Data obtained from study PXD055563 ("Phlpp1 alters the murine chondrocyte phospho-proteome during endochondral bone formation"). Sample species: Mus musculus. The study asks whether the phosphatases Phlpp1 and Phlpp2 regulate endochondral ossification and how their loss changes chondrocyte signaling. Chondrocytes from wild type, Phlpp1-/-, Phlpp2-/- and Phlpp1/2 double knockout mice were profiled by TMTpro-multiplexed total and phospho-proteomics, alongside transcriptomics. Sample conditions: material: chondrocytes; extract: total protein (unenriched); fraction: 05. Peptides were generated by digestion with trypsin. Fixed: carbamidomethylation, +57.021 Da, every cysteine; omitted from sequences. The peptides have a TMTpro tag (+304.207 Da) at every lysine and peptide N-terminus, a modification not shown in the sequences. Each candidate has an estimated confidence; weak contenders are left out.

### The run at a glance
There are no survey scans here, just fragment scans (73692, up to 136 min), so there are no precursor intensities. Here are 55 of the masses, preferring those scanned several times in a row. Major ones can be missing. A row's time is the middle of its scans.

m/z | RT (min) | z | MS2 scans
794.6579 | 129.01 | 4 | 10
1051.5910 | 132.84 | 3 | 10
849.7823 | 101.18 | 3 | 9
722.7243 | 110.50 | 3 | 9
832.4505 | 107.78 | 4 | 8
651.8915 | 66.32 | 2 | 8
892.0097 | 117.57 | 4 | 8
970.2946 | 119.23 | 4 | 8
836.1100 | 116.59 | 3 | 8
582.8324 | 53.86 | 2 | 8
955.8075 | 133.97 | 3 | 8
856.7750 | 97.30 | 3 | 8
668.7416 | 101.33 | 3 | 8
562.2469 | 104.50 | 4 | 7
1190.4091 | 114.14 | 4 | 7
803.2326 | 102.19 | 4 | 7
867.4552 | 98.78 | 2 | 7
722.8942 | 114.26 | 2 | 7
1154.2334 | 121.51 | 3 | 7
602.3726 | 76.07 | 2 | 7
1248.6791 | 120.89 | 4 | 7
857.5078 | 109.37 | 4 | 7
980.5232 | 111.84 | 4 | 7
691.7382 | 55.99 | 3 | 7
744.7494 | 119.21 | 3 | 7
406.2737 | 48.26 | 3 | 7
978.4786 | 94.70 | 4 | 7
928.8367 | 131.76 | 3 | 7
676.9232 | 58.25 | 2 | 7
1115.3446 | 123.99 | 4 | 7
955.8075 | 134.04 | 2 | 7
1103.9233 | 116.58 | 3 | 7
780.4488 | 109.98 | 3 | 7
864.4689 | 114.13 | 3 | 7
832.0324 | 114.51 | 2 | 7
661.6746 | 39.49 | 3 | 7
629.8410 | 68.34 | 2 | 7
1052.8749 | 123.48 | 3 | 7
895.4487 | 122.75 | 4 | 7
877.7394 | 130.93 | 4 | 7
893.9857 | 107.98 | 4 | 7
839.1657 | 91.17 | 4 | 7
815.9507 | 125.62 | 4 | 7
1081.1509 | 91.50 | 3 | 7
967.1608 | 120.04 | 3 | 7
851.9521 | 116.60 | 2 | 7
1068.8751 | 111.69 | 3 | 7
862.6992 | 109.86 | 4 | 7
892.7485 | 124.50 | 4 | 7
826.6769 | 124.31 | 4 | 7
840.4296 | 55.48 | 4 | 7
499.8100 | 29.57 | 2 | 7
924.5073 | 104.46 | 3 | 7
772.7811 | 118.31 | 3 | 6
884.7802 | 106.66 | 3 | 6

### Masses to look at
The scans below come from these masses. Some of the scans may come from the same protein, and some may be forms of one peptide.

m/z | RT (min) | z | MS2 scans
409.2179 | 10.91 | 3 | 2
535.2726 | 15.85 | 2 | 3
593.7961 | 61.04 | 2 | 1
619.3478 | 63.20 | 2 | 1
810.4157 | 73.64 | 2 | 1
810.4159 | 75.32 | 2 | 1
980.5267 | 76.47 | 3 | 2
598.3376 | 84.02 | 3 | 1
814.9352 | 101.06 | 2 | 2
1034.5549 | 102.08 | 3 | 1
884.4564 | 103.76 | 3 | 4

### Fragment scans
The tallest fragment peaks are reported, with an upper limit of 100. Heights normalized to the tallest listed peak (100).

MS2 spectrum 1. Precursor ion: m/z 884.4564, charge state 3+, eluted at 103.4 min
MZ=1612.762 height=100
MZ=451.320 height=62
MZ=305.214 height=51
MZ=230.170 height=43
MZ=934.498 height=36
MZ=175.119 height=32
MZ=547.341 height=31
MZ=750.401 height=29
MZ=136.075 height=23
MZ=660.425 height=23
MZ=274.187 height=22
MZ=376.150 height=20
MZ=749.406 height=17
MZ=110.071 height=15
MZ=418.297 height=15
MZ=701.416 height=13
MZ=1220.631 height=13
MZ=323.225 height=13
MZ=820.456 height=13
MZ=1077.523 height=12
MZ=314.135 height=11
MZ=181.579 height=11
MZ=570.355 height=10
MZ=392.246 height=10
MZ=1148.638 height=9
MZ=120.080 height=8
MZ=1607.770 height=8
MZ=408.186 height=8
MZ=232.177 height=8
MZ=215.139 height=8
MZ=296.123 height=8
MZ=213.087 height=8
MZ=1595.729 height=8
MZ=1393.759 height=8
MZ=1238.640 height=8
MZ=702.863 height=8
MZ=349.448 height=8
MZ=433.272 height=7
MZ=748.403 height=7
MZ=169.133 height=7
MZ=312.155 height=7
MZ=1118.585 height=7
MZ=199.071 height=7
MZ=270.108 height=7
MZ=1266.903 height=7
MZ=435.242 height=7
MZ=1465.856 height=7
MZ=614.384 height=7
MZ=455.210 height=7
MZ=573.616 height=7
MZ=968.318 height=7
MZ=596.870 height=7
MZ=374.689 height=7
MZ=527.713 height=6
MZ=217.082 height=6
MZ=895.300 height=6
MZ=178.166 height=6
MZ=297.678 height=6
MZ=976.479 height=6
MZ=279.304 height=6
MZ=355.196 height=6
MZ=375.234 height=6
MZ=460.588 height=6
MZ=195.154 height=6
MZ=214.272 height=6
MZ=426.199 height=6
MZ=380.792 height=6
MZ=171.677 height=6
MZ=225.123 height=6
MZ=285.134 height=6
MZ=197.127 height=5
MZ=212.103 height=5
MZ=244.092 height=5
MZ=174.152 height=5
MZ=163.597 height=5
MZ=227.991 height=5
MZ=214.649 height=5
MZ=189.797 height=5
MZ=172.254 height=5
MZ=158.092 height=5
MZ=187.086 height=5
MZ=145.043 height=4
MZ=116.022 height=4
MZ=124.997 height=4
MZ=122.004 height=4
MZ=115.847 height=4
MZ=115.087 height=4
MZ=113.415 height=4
Candidate: LEICNLTPDTLTCDSYK
Certainty: 99%
Marked peaks: [(136.075, "Imm-Y"), (296.123, "internal-TPD-H2O"), (305.214, "cleaved tag"), (314.135, "internal-TPD"), (418.297, "b_1"), (451.320, "y_1"), (547.341, "b_2"), (614.384, "y_2"), (660.425, "b_3"), (701.416, "y_3"), (820.456, "b_4"), (934.498, "b_5"), (976.479, "y_5"), (1077.523, "y_6"), (1148.638, "b_7")]

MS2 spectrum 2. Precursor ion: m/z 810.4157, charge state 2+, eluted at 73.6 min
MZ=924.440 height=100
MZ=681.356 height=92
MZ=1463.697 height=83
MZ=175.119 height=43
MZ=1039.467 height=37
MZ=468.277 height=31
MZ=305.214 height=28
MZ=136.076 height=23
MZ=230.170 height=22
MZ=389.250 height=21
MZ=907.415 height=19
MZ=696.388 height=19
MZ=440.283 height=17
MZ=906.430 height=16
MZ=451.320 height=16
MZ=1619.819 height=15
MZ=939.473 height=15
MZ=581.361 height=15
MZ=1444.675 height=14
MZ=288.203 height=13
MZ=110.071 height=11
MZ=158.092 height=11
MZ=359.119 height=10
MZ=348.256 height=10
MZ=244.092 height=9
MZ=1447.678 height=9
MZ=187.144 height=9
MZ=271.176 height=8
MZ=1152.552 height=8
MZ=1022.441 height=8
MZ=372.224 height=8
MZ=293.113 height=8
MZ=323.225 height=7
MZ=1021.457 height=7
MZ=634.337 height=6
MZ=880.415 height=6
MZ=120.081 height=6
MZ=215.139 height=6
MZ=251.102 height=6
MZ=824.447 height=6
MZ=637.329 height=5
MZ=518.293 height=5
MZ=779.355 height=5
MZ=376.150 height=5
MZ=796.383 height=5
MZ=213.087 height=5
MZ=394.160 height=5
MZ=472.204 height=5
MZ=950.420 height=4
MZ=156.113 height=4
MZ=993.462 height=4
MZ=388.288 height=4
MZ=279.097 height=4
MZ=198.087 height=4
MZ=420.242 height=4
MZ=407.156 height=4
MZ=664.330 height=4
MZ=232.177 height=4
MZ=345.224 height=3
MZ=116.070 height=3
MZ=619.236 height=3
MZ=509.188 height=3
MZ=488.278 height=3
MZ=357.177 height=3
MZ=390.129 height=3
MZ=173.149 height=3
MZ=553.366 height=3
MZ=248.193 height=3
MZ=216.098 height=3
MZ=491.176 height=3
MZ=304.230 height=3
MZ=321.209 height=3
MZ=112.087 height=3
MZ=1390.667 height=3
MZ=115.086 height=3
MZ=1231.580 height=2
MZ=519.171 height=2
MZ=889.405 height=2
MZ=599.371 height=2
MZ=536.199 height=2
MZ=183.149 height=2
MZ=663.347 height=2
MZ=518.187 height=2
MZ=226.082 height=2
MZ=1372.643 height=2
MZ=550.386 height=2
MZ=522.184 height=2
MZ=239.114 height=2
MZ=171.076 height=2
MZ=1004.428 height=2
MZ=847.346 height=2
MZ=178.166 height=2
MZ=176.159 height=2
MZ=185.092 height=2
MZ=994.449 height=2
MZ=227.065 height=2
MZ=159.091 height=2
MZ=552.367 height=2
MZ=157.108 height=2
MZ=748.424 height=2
Candidate: YLN[+0.9840]QDYETLR
Certainty: 99%
Marked peaks: [(112.087, "Imm-R-NH3"), (136.076, "Imm-Y"), (157.108, "y_1-H2O"), (158.092, "y_1-NH3"), (175.119, "y_1"), (187.144, "internal-TL-CO"), (215.139, "internal-TL"), (216.098, "internal-N[+0.9840]Q-CO"), (244.092, "internal-N[+0.9840]Q"), (251.102, "internal-DY-CO"), (271.176, "y_2-NH3"), (279.097, "internal-DY"), (288.203, "y_2"), (293.113, "internal-YE"), (305.214, "cleaved tag"), (357.177, "internal-LN[+0.9840]Q"), (359.119, "internal-N[+0.9840]QD"), (372.224, "y_3-NH3"), (376.150, "internal-YET-H2O"), (389.250, "y_3"), (394.160, "internal-YET"), (407.156, "internal-QDY"), (440.283, "a_1"), (468.277, "b_1"), (472.204, "internal-LN[+0.9840]QD"), (509.188, "internal-DYET"), (518.293, "y_4"), (522.184, "internal-N[+0.9840]QDY"), (536.199, "internal-QDYE"), (553.366, "a_2"), (581.361, "b_2"), (663.347, "y_5-H2O"), (664.330, "y_5-NH3"), (681.356, "y_5"), (696.388, "b_3"), (779.355, "y_6-NH3"), (796.383, "y_6"), (824.447, "b_4"), (906.430, "y_7-H2O"), (907.415, "y_7-NH3"), (924.440, "y_7"), (939.473, "b_5"), (1021.457, "y_8-H2O"), (1022.441, "y_8-NH3"), (1039.467, "y_8"), (1152.552, "y_9"), (1231.580, "b_7"), (1619.819, "prec")]

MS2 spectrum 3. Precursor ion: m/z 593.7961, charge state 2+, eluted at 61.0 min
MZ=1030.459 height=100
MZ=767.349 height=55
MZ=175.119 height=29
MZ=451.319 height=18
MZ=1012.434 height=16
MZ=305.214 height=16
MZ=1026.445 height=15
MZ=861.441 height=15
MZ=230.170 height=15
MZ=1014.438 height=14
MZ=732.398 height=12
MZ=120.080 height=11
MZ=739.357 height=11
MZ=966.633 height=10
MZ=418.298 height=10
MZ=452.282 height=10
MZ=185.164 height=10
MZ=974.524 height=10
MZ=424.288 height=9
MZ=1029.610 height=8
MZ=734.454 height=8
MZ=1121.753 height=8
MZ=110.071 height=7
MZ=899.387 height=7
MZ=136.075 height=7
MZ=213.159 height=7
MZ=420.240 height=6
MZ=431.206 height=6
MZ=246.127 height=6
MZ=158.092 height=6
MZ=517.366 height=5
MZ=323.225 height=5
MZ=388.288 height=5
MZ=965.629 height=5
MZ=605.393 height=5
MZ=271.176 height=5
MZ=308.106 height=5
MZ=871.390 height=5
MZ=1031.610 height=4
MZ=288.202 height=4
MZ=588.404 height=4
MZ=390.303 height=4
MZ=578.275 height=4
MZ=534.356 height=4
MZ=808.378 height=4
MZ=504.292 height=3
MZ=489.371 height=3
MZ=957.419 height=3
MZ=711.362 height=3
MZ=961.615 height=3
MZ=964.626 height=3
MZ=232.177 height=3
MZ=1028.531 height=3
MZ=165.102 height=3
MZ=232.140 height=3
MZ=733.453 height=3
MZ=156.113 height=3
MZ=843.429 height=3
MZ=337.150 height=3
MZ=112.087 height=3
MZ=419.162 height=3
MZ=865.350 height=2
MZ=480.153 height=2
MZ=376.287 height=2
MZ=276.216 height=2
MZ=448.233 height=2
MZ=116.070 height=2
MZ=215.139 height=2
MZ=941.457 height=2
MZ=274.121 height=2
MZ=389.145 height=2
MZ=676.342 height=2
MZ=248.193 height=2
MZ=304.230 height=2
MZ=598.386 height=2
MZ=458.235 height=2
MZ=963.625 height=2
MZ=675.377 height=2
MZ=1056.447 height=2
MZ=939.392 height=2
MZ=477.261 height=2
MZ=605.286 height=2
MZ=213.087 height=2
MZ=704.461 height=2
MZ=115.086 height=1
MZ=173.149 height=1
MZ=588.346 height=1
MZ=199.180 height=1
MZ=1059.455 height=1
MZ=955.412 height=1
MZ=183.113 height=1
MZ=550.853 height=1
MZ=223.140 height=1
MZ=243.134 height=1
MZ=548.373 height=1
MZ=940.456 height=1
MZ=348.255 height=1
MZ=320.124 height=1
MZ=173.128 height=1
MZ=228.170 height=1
Candidate: DGDFCIR
Certainty: 95%
Marked peaks: [(112.087, "Imm-R-NH3"), (120.080, "Imm-F"), (158.092, "y_1-NH3"), (175.119, "y_1"), (271.176, "y_2-NH3"), (288.202, "y_2"), (305.214, "cleaved tag"), (320.124, "internal-GDF"), (420.240, "b_1"), (431.206, "y_3-NH3"), (448.233, "y_3"), (477.261, "b_2"), (480.153, "internal-GDFC"), (578.275, "y_4-NH3"), (711.362, "a_4"), (739.357, "b_4"), (767.349, "y_6"), (871.390, "a_5"), (899.387, "b_5")]

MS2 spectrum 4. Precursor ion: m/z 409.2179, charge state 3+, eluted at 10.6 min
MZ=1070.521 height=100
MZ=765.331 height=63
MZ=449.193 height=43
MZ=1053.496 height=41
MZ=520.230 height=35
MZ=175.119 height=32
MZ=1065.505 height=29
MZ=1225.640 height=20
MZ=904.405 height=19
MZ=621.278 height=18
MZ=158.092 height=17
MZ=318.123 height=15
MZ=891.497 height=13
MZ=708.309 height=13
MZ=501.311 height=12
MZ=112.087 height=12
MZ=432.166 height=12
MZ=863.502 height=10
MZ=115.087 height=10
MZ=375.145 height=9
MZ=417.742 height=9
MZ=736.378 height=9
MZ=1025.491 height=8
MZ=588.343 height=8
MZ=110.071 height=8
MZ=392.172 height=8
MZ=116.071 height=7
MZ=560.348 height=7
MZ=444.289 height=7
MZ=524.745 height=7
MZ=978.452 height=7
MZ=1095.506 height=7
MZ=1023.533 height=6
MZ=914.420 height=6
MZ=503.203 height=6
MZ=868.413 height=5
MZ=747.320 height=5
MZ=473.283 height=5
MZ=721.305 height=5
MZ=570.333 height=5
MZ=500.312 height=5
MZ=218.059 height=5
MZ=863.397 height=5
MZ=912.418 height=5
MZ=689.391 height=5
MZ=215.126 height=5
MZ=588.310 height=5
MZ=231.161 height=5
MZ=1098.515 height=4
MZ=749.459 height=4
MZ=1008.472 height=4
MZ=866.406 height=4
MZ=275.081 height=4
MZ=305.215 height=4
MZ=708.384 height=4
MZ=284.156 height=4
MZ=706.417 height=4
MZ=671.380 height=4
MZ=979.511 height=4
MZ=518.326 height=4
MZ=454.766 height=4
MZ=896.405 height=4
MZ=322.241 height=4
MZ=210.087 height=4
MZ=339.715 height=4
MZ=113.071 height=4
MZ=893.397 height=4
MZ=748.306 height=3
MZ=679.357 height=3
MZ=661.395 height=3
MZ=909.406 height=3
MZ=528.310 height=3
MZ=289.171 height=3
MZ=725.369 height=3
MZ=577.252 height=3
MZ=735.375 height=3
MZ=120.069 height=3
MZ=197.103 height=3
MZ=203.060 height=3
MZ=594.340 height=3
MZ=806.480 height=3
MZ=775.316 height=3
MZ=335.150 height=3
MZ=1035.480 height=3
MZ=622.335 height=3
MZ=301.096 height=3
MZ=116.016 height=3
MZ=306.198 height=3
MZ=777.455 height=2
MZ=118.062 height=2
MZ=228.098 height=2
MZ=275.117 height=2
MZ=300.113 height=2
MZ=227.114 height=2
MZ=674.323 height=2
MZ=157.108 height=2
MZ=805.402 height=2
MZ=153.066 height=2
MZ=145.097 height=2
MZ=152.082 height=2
Candidate: RGSTAGGCR
Certainty: 99%
Marked peaks: [(112.087, "Imm-R-NH3"), (157.108, "y_1-H2O"), (158.092, "y_1-NH3"), (175.119, "y_1"), (231.161, "b_1^2"), (275.081, "internal-GGC"), (305.215, "cleaved tag"), (318.123, "y_2-NH3"), (335.150, "y_2"), (375.145, "y_3-NH3"), (392.172, "y_3"), (417.742, "b_6^2"), (432.166, "y_4-NH3"), (449.193, "y_4"), (501.311, "b_2-NH3"), (503.203, "y_5-NH3"), (520.230, "y_5"), (588.343, "b_3-NH3"), (621.278, "y_6"), (689.391, "b_4-NH3"), (706.417, "b_4"), (708.309, "y_7"), (747.320, "y_8-H2O"), (748.306, "y_8-NH3"), (749.459, "a_5"), (765.331, "y_8"), (777.455, "b_5"), (863.502, "a_7"), (891.497, "b_7"), (1225.640, "prec")]

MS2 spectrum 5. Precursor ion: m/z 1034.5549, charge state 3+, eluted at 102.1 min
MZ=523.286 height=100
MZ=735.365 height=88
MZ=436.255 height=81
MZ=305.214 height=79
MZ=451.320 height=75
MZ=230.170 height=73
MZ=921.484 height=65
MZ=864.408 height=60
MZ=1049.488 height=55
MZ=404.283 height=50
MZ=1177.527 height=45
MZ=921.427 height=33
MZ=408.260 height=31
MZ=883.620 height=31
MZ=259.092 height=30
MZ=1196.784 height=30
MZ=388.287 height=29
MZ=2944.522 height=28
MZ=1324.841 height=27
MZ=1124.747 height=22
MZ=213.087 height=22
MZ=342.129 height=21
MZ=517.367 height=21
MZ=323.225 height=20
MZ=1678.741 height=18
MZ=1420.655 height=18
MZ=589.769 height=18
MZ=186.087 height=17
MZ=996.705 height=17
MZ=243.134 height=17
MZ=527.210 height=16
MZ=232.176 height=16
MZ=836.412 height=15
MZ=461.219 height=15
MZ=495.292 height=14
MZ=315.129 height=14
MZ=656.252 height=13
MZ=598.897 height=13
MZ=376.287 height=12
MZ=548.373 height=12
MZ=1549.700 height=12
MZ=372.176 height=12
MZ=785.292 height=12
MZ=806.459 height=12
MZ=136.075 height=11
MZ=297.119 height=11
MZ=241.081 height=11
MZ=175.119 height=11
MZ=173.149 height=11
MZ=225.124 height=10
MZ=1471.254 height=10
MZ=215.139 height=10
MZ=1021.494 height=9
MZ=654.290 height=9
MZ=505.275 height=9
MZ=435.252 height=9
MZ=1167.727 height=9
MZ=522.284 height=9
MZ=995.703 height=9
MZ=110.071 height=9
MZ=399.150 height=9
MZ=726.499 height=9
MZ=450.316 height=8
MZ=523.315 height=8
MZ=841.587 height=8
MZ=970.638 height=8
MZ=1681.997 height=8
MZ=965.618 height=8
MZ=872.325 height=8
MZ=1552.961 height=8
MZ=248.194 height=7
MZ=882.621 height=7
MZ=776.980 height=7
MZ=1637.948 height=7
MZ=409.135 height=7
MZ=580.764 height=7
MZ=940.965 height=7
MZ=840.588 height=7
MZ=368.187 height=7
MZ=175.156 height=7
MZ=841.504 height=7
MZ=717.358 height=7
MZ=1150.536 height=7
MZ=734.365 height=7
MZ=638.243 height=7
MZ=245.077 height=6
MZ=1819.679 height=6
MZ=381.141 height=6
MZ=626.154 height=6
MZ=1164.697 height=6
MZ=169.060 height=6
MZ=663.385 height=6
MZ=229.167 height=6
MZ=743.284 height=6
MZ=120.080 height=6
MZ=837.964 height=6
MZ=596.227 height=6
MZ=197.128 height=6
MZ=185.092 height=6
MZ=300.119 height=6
Candidate: MSPDEGQEELEEVQAELKK
Certainty: 99%
Marked peaks: [(185.092, "internal-SP"), (186.087, "internal-GQ"), (213.087, "internal-PD"), (215.139, "internal-EL-CO"), (225.124, "internal-EL-H2O"), (241.081, "internal-EE-H2O"), (243.134, "internal-EL"), (245.077, "internal-DE"), (259.092, "internal-EE"), (297.119, "internal-EGQ-H2O"), (300.119, "internal-SPD"), (305.214, "cleaved tag"), (315.129, "internal-EGQ"), (342.129, "internal-PDE"), (372.176, "internal-EEL"), (399.150, "internal-PDEG"), (408.260, "a_1"), (436.255, "b_1"), (451.320, "y_1"), (495.292, "a_2"), (505.275, "b_2-H2O"), (523.286, "b_2"), (527.210, "internal-PDEGQ"), (598.897, "y_5^2"), (656.252, "internal-PDEGQE"), (717.358, "b_4-H2O"), (735.365, "b_4"), (776.980, "y_8^2"), (836.412, "a_5"), (841.504, "y_9^2"), (864.408, "b_5"), (883.620, "y_2"), (921.427, "b_6"), (996.705, "y_3"), (1021.494, "a_7"), (1049.488, "b_7"), (1196.784, "y_5"), (1324.841, "y_6"), (1420.655, "b_10"), (1549.700, "b_11"), (1552.961, "y_8"), (1678.741, "b_12"), (1681.997, "y_9")]

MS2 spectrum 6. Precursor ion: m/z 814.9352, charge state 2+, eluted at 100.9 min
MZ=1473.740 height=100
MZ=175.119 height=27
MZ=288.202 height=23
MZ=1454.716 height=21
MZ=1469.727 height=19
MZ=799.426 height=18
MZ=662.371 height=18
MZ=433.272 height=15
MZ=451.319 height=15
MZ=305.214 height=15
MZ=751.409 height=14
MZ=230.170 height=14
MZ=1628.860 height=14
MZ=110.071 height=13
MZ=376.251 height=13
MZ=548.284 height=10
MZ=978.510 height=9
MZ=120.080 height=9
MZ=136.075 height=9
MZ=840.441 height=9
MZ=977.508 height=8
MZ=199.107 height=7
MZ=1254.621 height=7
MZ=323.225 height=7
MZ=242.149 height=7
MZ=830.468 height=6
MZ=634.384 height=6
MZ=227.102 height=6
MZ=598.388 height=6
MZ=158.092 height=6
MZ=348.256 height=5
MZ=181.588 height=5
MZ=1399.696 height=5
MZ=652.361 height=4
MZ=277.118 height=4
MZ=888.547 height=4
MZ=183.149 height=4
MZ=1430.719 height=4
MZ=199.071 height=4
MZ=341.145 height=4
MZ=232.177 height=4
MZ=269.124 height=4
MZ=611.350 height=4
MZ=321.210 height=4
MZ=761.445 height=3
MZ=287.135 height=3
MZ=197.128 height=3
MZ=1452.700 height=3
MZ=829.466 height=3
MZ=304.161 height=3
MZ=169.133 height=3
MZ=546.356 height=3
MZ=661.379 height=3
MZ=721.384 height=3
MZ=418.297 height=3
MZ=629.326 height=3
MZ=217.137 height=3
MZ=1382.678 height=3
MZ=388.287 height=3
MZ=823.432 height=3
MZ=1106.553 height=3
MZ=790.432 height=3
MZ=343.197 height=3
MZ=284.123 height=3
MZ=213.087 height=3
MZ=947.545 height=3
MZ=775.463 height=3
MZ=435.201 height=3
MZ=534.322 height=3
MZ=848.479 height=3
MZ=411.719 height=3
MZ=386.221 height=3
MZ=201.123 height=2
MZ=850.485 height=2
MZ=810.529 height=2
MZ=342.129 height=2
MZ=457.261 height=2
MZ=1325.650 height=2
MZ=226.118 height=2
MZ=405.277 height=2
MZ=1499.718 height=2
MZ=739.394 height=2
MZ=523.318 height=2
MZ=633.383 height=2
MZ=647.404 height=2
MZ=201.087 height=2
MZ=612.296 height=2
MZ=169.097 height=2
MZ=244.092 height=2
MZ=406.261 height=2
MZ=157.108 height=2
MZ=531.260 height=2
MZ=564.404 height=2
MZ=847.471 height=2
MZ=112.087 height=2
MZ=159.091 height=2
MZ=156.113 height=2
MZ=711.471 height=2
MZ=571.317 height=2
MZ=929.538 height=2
Candidate: AFESTLQLMER
Certainty: 99%
Marked peaks: [(112.087, "Imm-R-NH3"), (120.080, "Imm-F"), (157.108, "y_1-H2O"), (158.092, "y_1-NH3"), (175.119, "y_1"), (287.135, "y_2-NH3"), (304.161, "y_2"), (305.214, "cleaved tag"), (348.256, "a_1"), (376.251, "b_1"), (435.201, "y_3"), (523.318, "b_2"), (531.260, "y_4-NH3"), (548.284, "y_4"), (652.361, "b_3"), (721.384, "b_4-H2O"), (739.394, "b_4"), (840.441, "b_5"), (977.508, "y_8"), (1106.553, "y_9"), (1628.860, "prec")]
Probably mixed in: QTQVSVLPEGGETPLFK/3 at m/z 813.46, with y_1 451.319, b_2 534.322, y_2 598.388, y_3 711.471, b_4 761.445, b_5 848.479, b_6 947.545

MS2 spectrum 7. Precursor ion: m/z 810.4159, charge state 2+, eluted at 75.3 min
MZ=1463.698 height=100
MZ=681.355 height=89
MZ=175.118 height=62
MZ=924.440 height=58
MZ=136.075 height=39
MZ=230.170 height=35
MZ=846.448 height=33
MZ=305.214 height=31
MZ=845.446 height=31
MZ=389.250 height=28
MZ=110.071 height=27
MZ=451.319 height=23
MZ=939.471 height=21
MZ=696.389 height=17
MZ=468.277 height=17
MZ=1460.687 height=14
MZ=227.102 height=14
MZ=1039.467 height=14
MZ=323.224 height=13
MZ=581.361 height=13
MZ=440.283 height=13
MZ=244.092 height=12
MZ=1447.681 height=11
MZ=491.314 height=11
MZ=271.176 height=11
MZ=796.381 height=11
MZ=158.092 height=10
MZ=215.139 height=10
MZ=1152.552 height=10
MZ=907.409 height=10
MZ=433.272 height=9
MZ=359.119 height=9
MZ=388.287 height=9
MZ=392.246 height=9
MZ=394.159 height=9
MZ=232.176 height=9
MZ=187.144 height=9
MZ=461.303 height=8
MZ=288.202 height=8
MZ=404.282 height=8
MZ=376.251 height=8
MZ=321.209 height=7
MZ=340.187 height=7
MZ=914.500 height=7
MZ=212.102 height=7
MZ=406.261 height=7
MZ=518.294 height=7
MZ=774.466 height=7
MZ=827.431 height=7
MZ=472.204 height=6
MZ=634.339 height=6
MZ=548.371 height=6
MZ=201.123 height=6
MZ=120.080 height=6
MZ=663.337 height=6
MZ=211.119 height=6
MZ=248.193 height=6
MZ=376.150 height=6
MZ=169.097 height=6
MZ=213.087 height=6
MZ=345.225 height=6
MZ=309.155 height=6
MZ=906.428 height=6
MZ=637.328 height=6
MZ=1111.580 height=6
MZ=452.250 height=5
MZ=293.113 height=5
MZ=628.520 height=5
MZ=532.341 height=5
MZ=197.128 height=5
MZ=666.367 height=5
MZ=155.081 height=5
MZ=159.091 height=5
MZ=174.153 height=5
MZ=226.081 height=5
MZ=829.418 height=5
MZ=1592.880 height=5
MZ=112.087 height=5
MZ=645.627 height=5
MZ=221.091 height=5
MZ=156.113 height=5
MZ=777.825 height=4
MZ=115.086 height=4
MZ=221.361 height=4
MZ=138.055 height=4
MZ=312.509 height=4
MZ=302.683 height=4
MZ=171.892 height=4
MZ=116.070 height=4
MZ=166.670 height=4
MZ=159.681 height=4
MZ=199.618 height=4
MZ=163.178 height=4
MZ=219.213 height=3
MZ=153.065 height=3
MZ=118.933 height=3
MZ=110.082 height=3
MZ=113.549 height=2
Same precursor as scan 2, but 2 min later. Shared peaks include scan 2's y_2, y_3, y_4, y_5, y_6, y_7, y_8 and y_9.
Candidate: YLN[+0.9840]QDYETLR
Certainty: 99%
Marked peaks: [(112.087, "Imm-R-NH3"), (136.075, "Imm-Y"), (158.092, "y_1-NH3"), (175.118, "y_1"), (271.176, "y_2-NH3"), (288.202, "y_2"), (305.214, "cleaved tag"), (359.119, "internal-N[+0.9840]QD"), (376.150, "internal-YET-H2O"), (389.250, "y_3"), (394.159, "internal-YET"), (440.283, "a_1"), (468.277, "b_1"), (472.204, "internal-LN[+0.9840]QD"), (518.294, "y_4"), (581.361, "b_2"), (681.355, "y_5"), (696.389, "b_3"), (796.381, "y_6"), (906.428, "y_7-H2O"), (907.409, "y_7-NH3"), (924.440, "y_7"), (939.471, "b_5"), (1039.467, "y_8"), (1152.552, "y_9")]

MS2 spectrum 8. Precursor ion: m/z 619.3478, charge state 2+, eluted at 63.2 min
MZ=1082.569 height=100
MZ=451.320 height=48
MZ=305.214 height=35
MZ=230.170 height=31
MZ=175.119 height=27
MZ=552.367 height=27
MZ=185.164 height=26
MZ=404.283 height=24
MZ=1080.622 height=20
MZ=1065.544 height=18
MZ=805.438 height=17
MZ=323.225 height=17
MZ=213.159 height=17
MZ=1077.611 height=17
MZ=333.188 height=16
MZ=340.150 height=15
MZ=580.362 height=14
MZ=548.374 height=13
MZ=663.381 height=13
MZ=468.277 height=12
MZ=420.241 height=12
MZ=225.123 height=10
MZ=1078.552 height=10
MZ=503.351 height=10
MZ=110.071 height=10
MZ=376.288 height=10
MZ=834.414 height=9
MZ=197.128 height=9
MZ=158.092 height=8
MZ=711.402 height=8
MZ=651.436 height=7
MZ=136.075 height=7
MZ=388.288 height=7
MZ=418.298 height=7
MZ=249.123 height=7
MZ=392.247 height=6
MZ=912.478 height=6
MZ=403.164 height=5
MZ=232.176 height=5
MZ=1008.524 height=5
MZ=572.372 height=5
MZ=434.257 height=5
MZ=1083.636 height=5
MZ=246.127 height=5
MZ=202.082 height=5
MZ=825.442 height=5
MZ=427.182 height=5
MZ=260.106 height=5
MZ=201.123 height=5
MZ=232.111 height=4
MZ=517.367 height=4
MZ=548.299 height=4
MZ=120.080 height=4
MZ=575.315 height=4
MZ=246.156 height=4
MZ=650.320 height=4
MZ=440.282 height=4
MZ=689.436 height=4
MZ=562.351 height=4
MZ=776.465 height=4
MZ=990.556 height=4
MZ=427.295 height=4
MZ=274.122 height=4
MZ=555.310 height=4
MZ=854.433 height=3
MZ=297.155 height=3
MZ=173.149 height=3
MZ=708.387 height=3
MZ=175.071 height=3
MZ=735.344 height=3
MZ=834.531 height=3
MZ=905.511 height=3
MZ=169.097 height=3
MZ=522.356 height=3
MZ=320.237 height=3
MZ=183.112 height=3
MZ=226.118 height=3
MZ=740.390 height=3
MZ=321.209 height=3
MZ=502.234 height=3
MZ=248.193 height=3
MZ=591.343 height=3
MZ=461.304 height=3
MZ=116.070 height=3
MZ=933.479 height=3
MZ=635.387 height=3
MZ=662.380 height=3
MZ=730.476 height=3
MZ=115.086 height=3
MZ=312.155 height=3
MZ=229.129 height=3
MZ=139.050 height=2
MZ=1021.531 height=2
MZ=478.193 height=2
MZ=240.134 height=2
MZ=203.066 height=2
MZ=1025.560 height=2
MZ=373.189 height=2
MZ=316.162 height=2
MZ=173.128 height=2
Candidate: VVCLESAR
Certainty: 99%
Marked peaks: [(158.092, "y_1-NH3"), (175.119, "y_1"), (229.129, "y_2-NH3"), (246.156, "y_2"), (305.214, "cleaved tag"), (316.162, "y_3-NH3"), (333.188, "y_3"), (376.288, "a_1"), (404.283, "b_1"), (503.351, "b_2"), (575.315, "y_5"), (635.387, "a_3"), (663.381, "b_3"), (735.344, "y_6"), (776.465, "b_4"), (834.414, "y_7"), (905.511, "b_5")]

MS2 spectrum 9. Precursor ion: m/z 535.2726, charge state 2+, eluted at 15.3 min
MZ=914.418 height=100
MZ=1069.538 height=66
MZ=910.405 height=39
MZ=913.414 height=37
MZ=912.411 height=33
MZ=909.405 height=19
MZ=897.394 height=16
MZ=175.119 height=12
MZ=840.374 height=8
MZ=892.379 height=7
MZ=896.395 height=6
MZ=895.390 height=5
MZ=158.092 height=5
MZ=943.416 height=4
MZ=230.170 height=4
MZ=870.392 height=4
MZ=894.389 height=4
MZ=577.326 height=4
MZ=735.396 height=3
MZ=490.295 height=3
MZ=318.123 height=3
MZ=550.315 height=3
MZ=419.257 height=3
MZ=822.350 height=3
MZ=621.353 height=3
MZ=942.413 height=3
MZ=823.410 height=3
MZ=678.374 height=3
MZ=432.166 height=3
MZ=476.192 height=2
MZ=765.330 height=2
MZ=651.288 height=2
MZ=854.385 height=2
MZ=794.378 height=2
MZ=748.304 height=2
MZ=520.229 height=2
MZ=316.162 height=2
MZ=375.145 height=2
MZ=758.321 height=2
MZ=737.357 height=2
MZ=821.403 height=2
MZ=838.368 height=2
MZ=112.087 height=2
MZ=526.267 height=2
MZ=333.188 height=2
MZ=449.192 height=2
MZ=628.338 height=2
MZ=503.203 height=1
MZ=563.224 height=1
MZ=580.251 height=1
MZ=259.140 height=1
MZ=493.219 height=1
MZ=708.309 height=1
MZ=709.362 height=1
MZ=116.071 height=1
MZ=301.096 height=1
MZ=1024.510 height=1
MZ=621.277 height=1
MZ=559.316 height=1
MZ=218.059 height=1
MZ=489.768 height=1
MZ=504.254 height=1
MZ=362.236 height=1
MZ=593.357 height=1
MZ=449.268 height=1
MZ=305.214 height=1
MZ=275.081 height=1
Against scan 4, this peptide measures about 156.10 Da lighter. Recurring here: scan 4's y_1, y_4, y_5, y_6 and y_7. Shifted by that mass: that scan's b_4 to 550.315 (b_3 here), b_5 to 621.353 (b_4 here), b_7 to 735.396 (b_6 here).
Candidate: GSTAGGCR
Certainty: 90%
Marked peaks: [(112.087, "Imm-R-NH3"), (158.092, "y_1-NH3"), (175.119, "y_1"), (305.214, "cleaved tag"), (318.123, "y_2-NH3"), (362.236, "b_1"), (375.145, "y_3-NH3"), (432.166, "y_4-NH3"), (449.192, "y_4"), (449.268, "b_2"), (503.203, "y_5-NH3"), (520.229, "y_5"), (526.267, "prec-H2O^2"), (550.315, "b_3"), (593.357, "a_4"), (621.277, "y_6"), (621.353, "b_4"), (678.374, "b_5"), (708.309, "y_7"), (735.396, "b_6"), (1069.538, "prec")]

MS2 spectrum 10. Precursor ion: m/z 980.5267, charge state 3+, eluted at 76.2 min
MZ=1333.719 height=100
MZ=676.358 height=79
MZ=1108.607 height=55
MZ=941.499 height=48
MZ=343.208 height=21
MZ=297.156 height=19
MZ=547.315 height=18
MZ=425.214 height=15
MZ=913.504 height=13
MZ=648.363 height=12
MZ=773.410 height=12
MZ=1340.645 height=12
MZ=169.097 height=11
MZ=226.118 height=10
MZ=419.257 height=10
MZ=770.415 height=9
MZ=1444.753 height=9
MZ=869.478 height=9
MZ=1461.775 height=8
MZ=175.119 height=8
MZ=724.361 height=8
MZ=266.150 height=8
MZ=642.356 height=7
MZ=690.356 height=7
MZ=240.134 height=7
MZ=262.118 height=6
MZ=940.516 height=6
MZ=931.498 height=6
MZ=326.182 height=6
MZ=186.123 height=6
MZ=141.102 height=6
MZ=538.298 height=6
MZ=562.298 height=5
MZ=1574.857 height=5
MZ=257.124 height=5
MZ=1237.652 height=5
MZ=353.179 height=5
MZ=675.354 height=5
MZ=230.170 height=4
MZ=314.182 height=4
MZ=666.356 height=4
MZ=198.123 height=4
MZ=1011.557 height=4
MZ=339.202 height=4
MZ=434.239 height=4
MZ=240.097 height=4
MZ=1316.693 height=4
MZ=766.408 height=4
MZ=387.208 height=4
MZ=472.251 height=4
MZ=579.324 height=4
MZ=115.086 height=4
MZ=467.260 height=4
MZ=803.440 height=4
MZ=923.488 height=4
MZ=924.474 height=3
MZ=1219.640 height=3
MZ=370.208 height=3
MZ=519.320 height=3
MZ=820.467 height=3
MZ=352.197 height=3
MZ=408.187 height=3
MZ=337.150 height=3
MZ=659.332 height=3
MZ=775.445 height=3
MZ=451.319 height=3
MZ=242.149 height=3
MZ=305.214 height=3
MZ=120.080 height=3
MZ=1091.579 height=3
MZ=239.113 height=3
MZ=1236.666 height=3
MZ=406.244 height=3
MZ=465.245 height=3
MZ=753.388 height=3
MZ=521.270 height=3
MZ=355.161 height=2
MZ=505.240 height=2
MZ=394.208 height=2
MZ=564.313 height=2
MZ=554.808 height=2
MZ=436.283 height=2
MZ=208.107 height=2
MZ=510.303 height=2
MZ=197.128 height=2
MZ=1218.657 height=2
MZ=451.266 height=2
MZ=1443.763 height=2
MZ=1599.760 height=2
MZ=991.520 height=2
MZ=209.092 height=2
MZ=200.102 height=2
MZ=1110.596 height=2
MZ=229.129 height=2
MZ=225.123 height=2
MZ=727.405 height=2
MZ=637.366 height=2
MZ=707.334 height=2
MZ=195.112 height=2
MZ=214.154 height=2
Candidate: NQEPPAPAQQLQPQPAAVQGLEPAR
Certainty: 99%
Marked peaks: [(141.102, "internal-PA-CO"), (169.097, "internal-PA"), (175.119, "y_1"), (195.112, "internal-PP"), (198.123, "internal-QP-CO"), (200.102, "internal-AQ"), (214.154, "internal-QL-CO"), (226.118, "internal-QP"), (229.129, "y_2-NH3"), (240.134, "internal-APA"), (242.149, "internal-QL"), (257.124, "internal-QQ"), (266.150, "internal-PPA"), (297.156, "internal-PAQ"), (305.214, "cleaved tag"), (326.182, "y_3-NH3"), (337.150, "internal-QEP-H2O"), (339.202, "internal-LQP"), (343.208, "y_3"), (355.161, "internal-QEP"), (370.208, "internal-QQL"), (394.208, "internal-PQPA"), (419.257, "b_1"), (425.214, "internal-PAQQ"), (434.239, "internal-PPAPA"), (465.245, "internal-PAPAQ"), (467.260, "internal-QLQP"), (472.251, "y_4"), (519.320, "a_2"), (538.298, "internal-PAQQL"), (547.315, "b_2"), (554.808, "y_11^2"), (562.298, "internal-PPAPAQ"), (564.313, "internal-PQPAAV"), (642.356, "y_6"), (648.363, "a_3"), (659.332, "b_3-NH3"), (666.356, "internal-PAQQLQ"), (676.358, "b_3"), (753.388, "y_7-NH3"), (770.415, "y_7"), (773.410, "b_4"), (869.478, "y_8"), (913.504, "a_6"), (923.488, "b_6-H2O"), (924.474, "b_6-NH3"), (940.516, "y_9"), (941.499, "b_6"), (991.520, "y_19-NH3^2"), (1011.557, "y_10"), (1091.579, "b_8-H2O"), (1108.607, "y_11"), (1218.657, "y_12-H2O"), (1219.640, "b_9-H2O"), (1236.666, "y_12"), (1237.652, "b_9"), (1316.693, "y_13-NH3"), (1333.719, "y_13"), (1443.763, "y_14-H2O"), (1444.753, "y_14-NH3"), (1461.775, "y_14"), (1574.857, "y_15")]

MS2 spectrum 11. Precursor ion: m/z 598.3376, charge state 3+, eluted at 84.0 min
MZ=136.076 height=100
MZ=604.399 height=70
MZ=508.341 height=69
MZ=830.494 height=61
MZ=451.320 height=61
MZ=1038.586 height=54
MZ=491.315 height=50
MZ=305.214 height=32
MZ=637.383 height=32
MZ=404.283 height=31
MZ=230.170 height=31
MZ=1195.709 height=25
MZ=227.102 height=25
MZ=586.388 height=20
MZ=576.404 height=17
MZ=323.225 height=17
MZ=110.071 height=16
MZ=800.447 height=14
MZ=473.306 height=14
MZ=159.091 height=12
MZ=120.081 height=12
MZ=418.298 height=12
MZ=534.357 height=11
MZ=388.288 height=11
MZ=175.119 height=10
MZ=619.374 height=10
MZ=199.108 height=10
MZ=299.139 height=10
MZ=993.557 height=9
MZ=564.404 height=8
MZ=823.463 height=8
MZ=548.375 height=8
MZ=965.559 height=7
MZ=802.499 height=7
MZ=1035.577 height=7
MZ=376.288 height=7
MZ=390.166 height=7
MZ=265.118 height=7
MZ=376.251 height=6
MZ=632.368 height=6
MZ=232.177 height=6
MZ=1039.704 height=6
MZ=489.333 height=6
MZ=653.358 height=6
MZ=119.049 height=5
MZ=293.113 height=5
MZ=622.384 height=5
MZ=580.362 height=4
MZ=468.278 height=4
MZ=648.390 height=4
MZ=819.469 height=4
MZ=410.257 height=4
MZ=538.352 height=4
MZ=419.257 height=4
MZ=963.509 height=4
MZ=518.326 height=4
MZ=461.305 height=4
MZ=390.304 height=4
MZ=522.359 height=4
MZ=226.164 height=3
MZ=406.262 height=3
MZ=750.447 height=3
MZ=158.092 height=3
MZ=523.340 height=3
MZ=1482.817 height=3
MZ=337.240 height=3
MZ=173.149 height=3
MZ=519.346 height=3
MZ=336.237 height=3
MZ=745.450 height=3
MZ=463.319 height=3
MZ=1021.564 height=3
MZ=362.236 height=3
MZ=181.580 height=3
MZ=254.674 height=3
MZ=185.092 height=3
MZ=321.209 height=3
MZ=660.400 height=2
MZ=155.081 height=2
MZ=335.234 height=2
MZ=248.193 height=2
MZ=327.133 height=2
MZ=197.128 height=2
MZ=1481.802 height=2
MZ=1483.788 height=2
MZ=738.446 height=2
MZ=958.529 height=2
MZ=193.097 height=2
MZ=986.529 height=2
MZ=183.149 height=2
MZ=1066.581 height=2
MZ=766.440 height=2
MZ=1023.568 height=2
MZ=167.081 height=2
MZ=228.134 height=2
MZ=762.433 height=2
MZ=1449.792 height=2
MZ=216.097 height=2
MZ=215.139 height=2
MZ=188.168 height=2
Candidate: VSIPEYYEGK
Certainty: 99%
Marked peaks: [(136.076, "Imm-Y"), (199.108, "internal-PE-CO"), (226.164, "y_1^2"), (227.102, "internal-PE"), (254.674, "y_2^2"), (265.118, "internal-EY-CO"), (293.113, "internal-EY"), (299.139, "internal-YY-CO"), (305.214, "cleaved tag"), (327.133, "internal-YY"), (376.288, "a_1"), (390.166, "internal-PEY"), (404.283, "b_1"), (451.320, "y_1"), (463.319, "a_2"), (473.306, "b_2-H2O"), (491.315, "b_2"), (508.341, "y_2"), (576.404, "a_3"), (586.388, "b_3-H2O"), (604.399, "b_3"), (619.374, "y_3-H2O"), (637.383, "y_3"), (800.447, "y_4"), (802.499, "a_5"), (830.494, "b_5"), (963.509, "y_5"), (965.559, "a_6"), (993.557, "b_6")]

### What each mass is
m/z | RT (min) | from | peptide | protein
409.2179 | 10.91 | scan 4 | RGSTAGGCR | Capn2 (or a close relative)
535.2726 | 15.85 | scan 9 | GSTAGGCR | Capn2 (or a close relative)
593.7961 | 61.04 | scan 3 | DGDFCIR | Capn2 (or a close relative)
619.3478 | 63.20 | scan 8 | VVCLESAR | Lemd2
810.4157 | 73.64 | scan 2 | YLN[+0.9840]QDYETLR | Capn2
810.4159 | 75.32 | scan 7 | YLN[+0.9840]QDYETLR | Capn2
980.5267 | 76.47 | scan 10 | NQEPPAPAQQLQPQPAAVQGLEPAR | Tmem165
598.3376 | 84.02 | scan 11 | VSIPEYYEGK | Far1
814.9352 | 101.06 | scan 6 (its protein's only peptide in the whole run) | AFESTLQLMER | Elp1 (rests on one peptide)
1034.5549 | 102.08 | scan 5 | MSPDEGQEELEEVQAELKK | Tmem165
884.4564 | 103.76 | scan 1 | LEICNLTPDTLTCDSYK | Capn2

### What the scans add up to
- Scans 1, 2, 3, 4, 7 and 9: 5 peptides of Calpain-2 catalytic subunit (Capn2, O08529). These scans cover residues 27-36, 338-354, 367-375 and 494-500 of its 700 residues. 3 of the peptides could also come from a close relative.
- Scans 5 and 10: 2 peptides of Putative divalent cation/proton antiporter TMEM165 (Tmem165, P52875). These scans cover residues 43-67 and 181-199 of its 323 residues.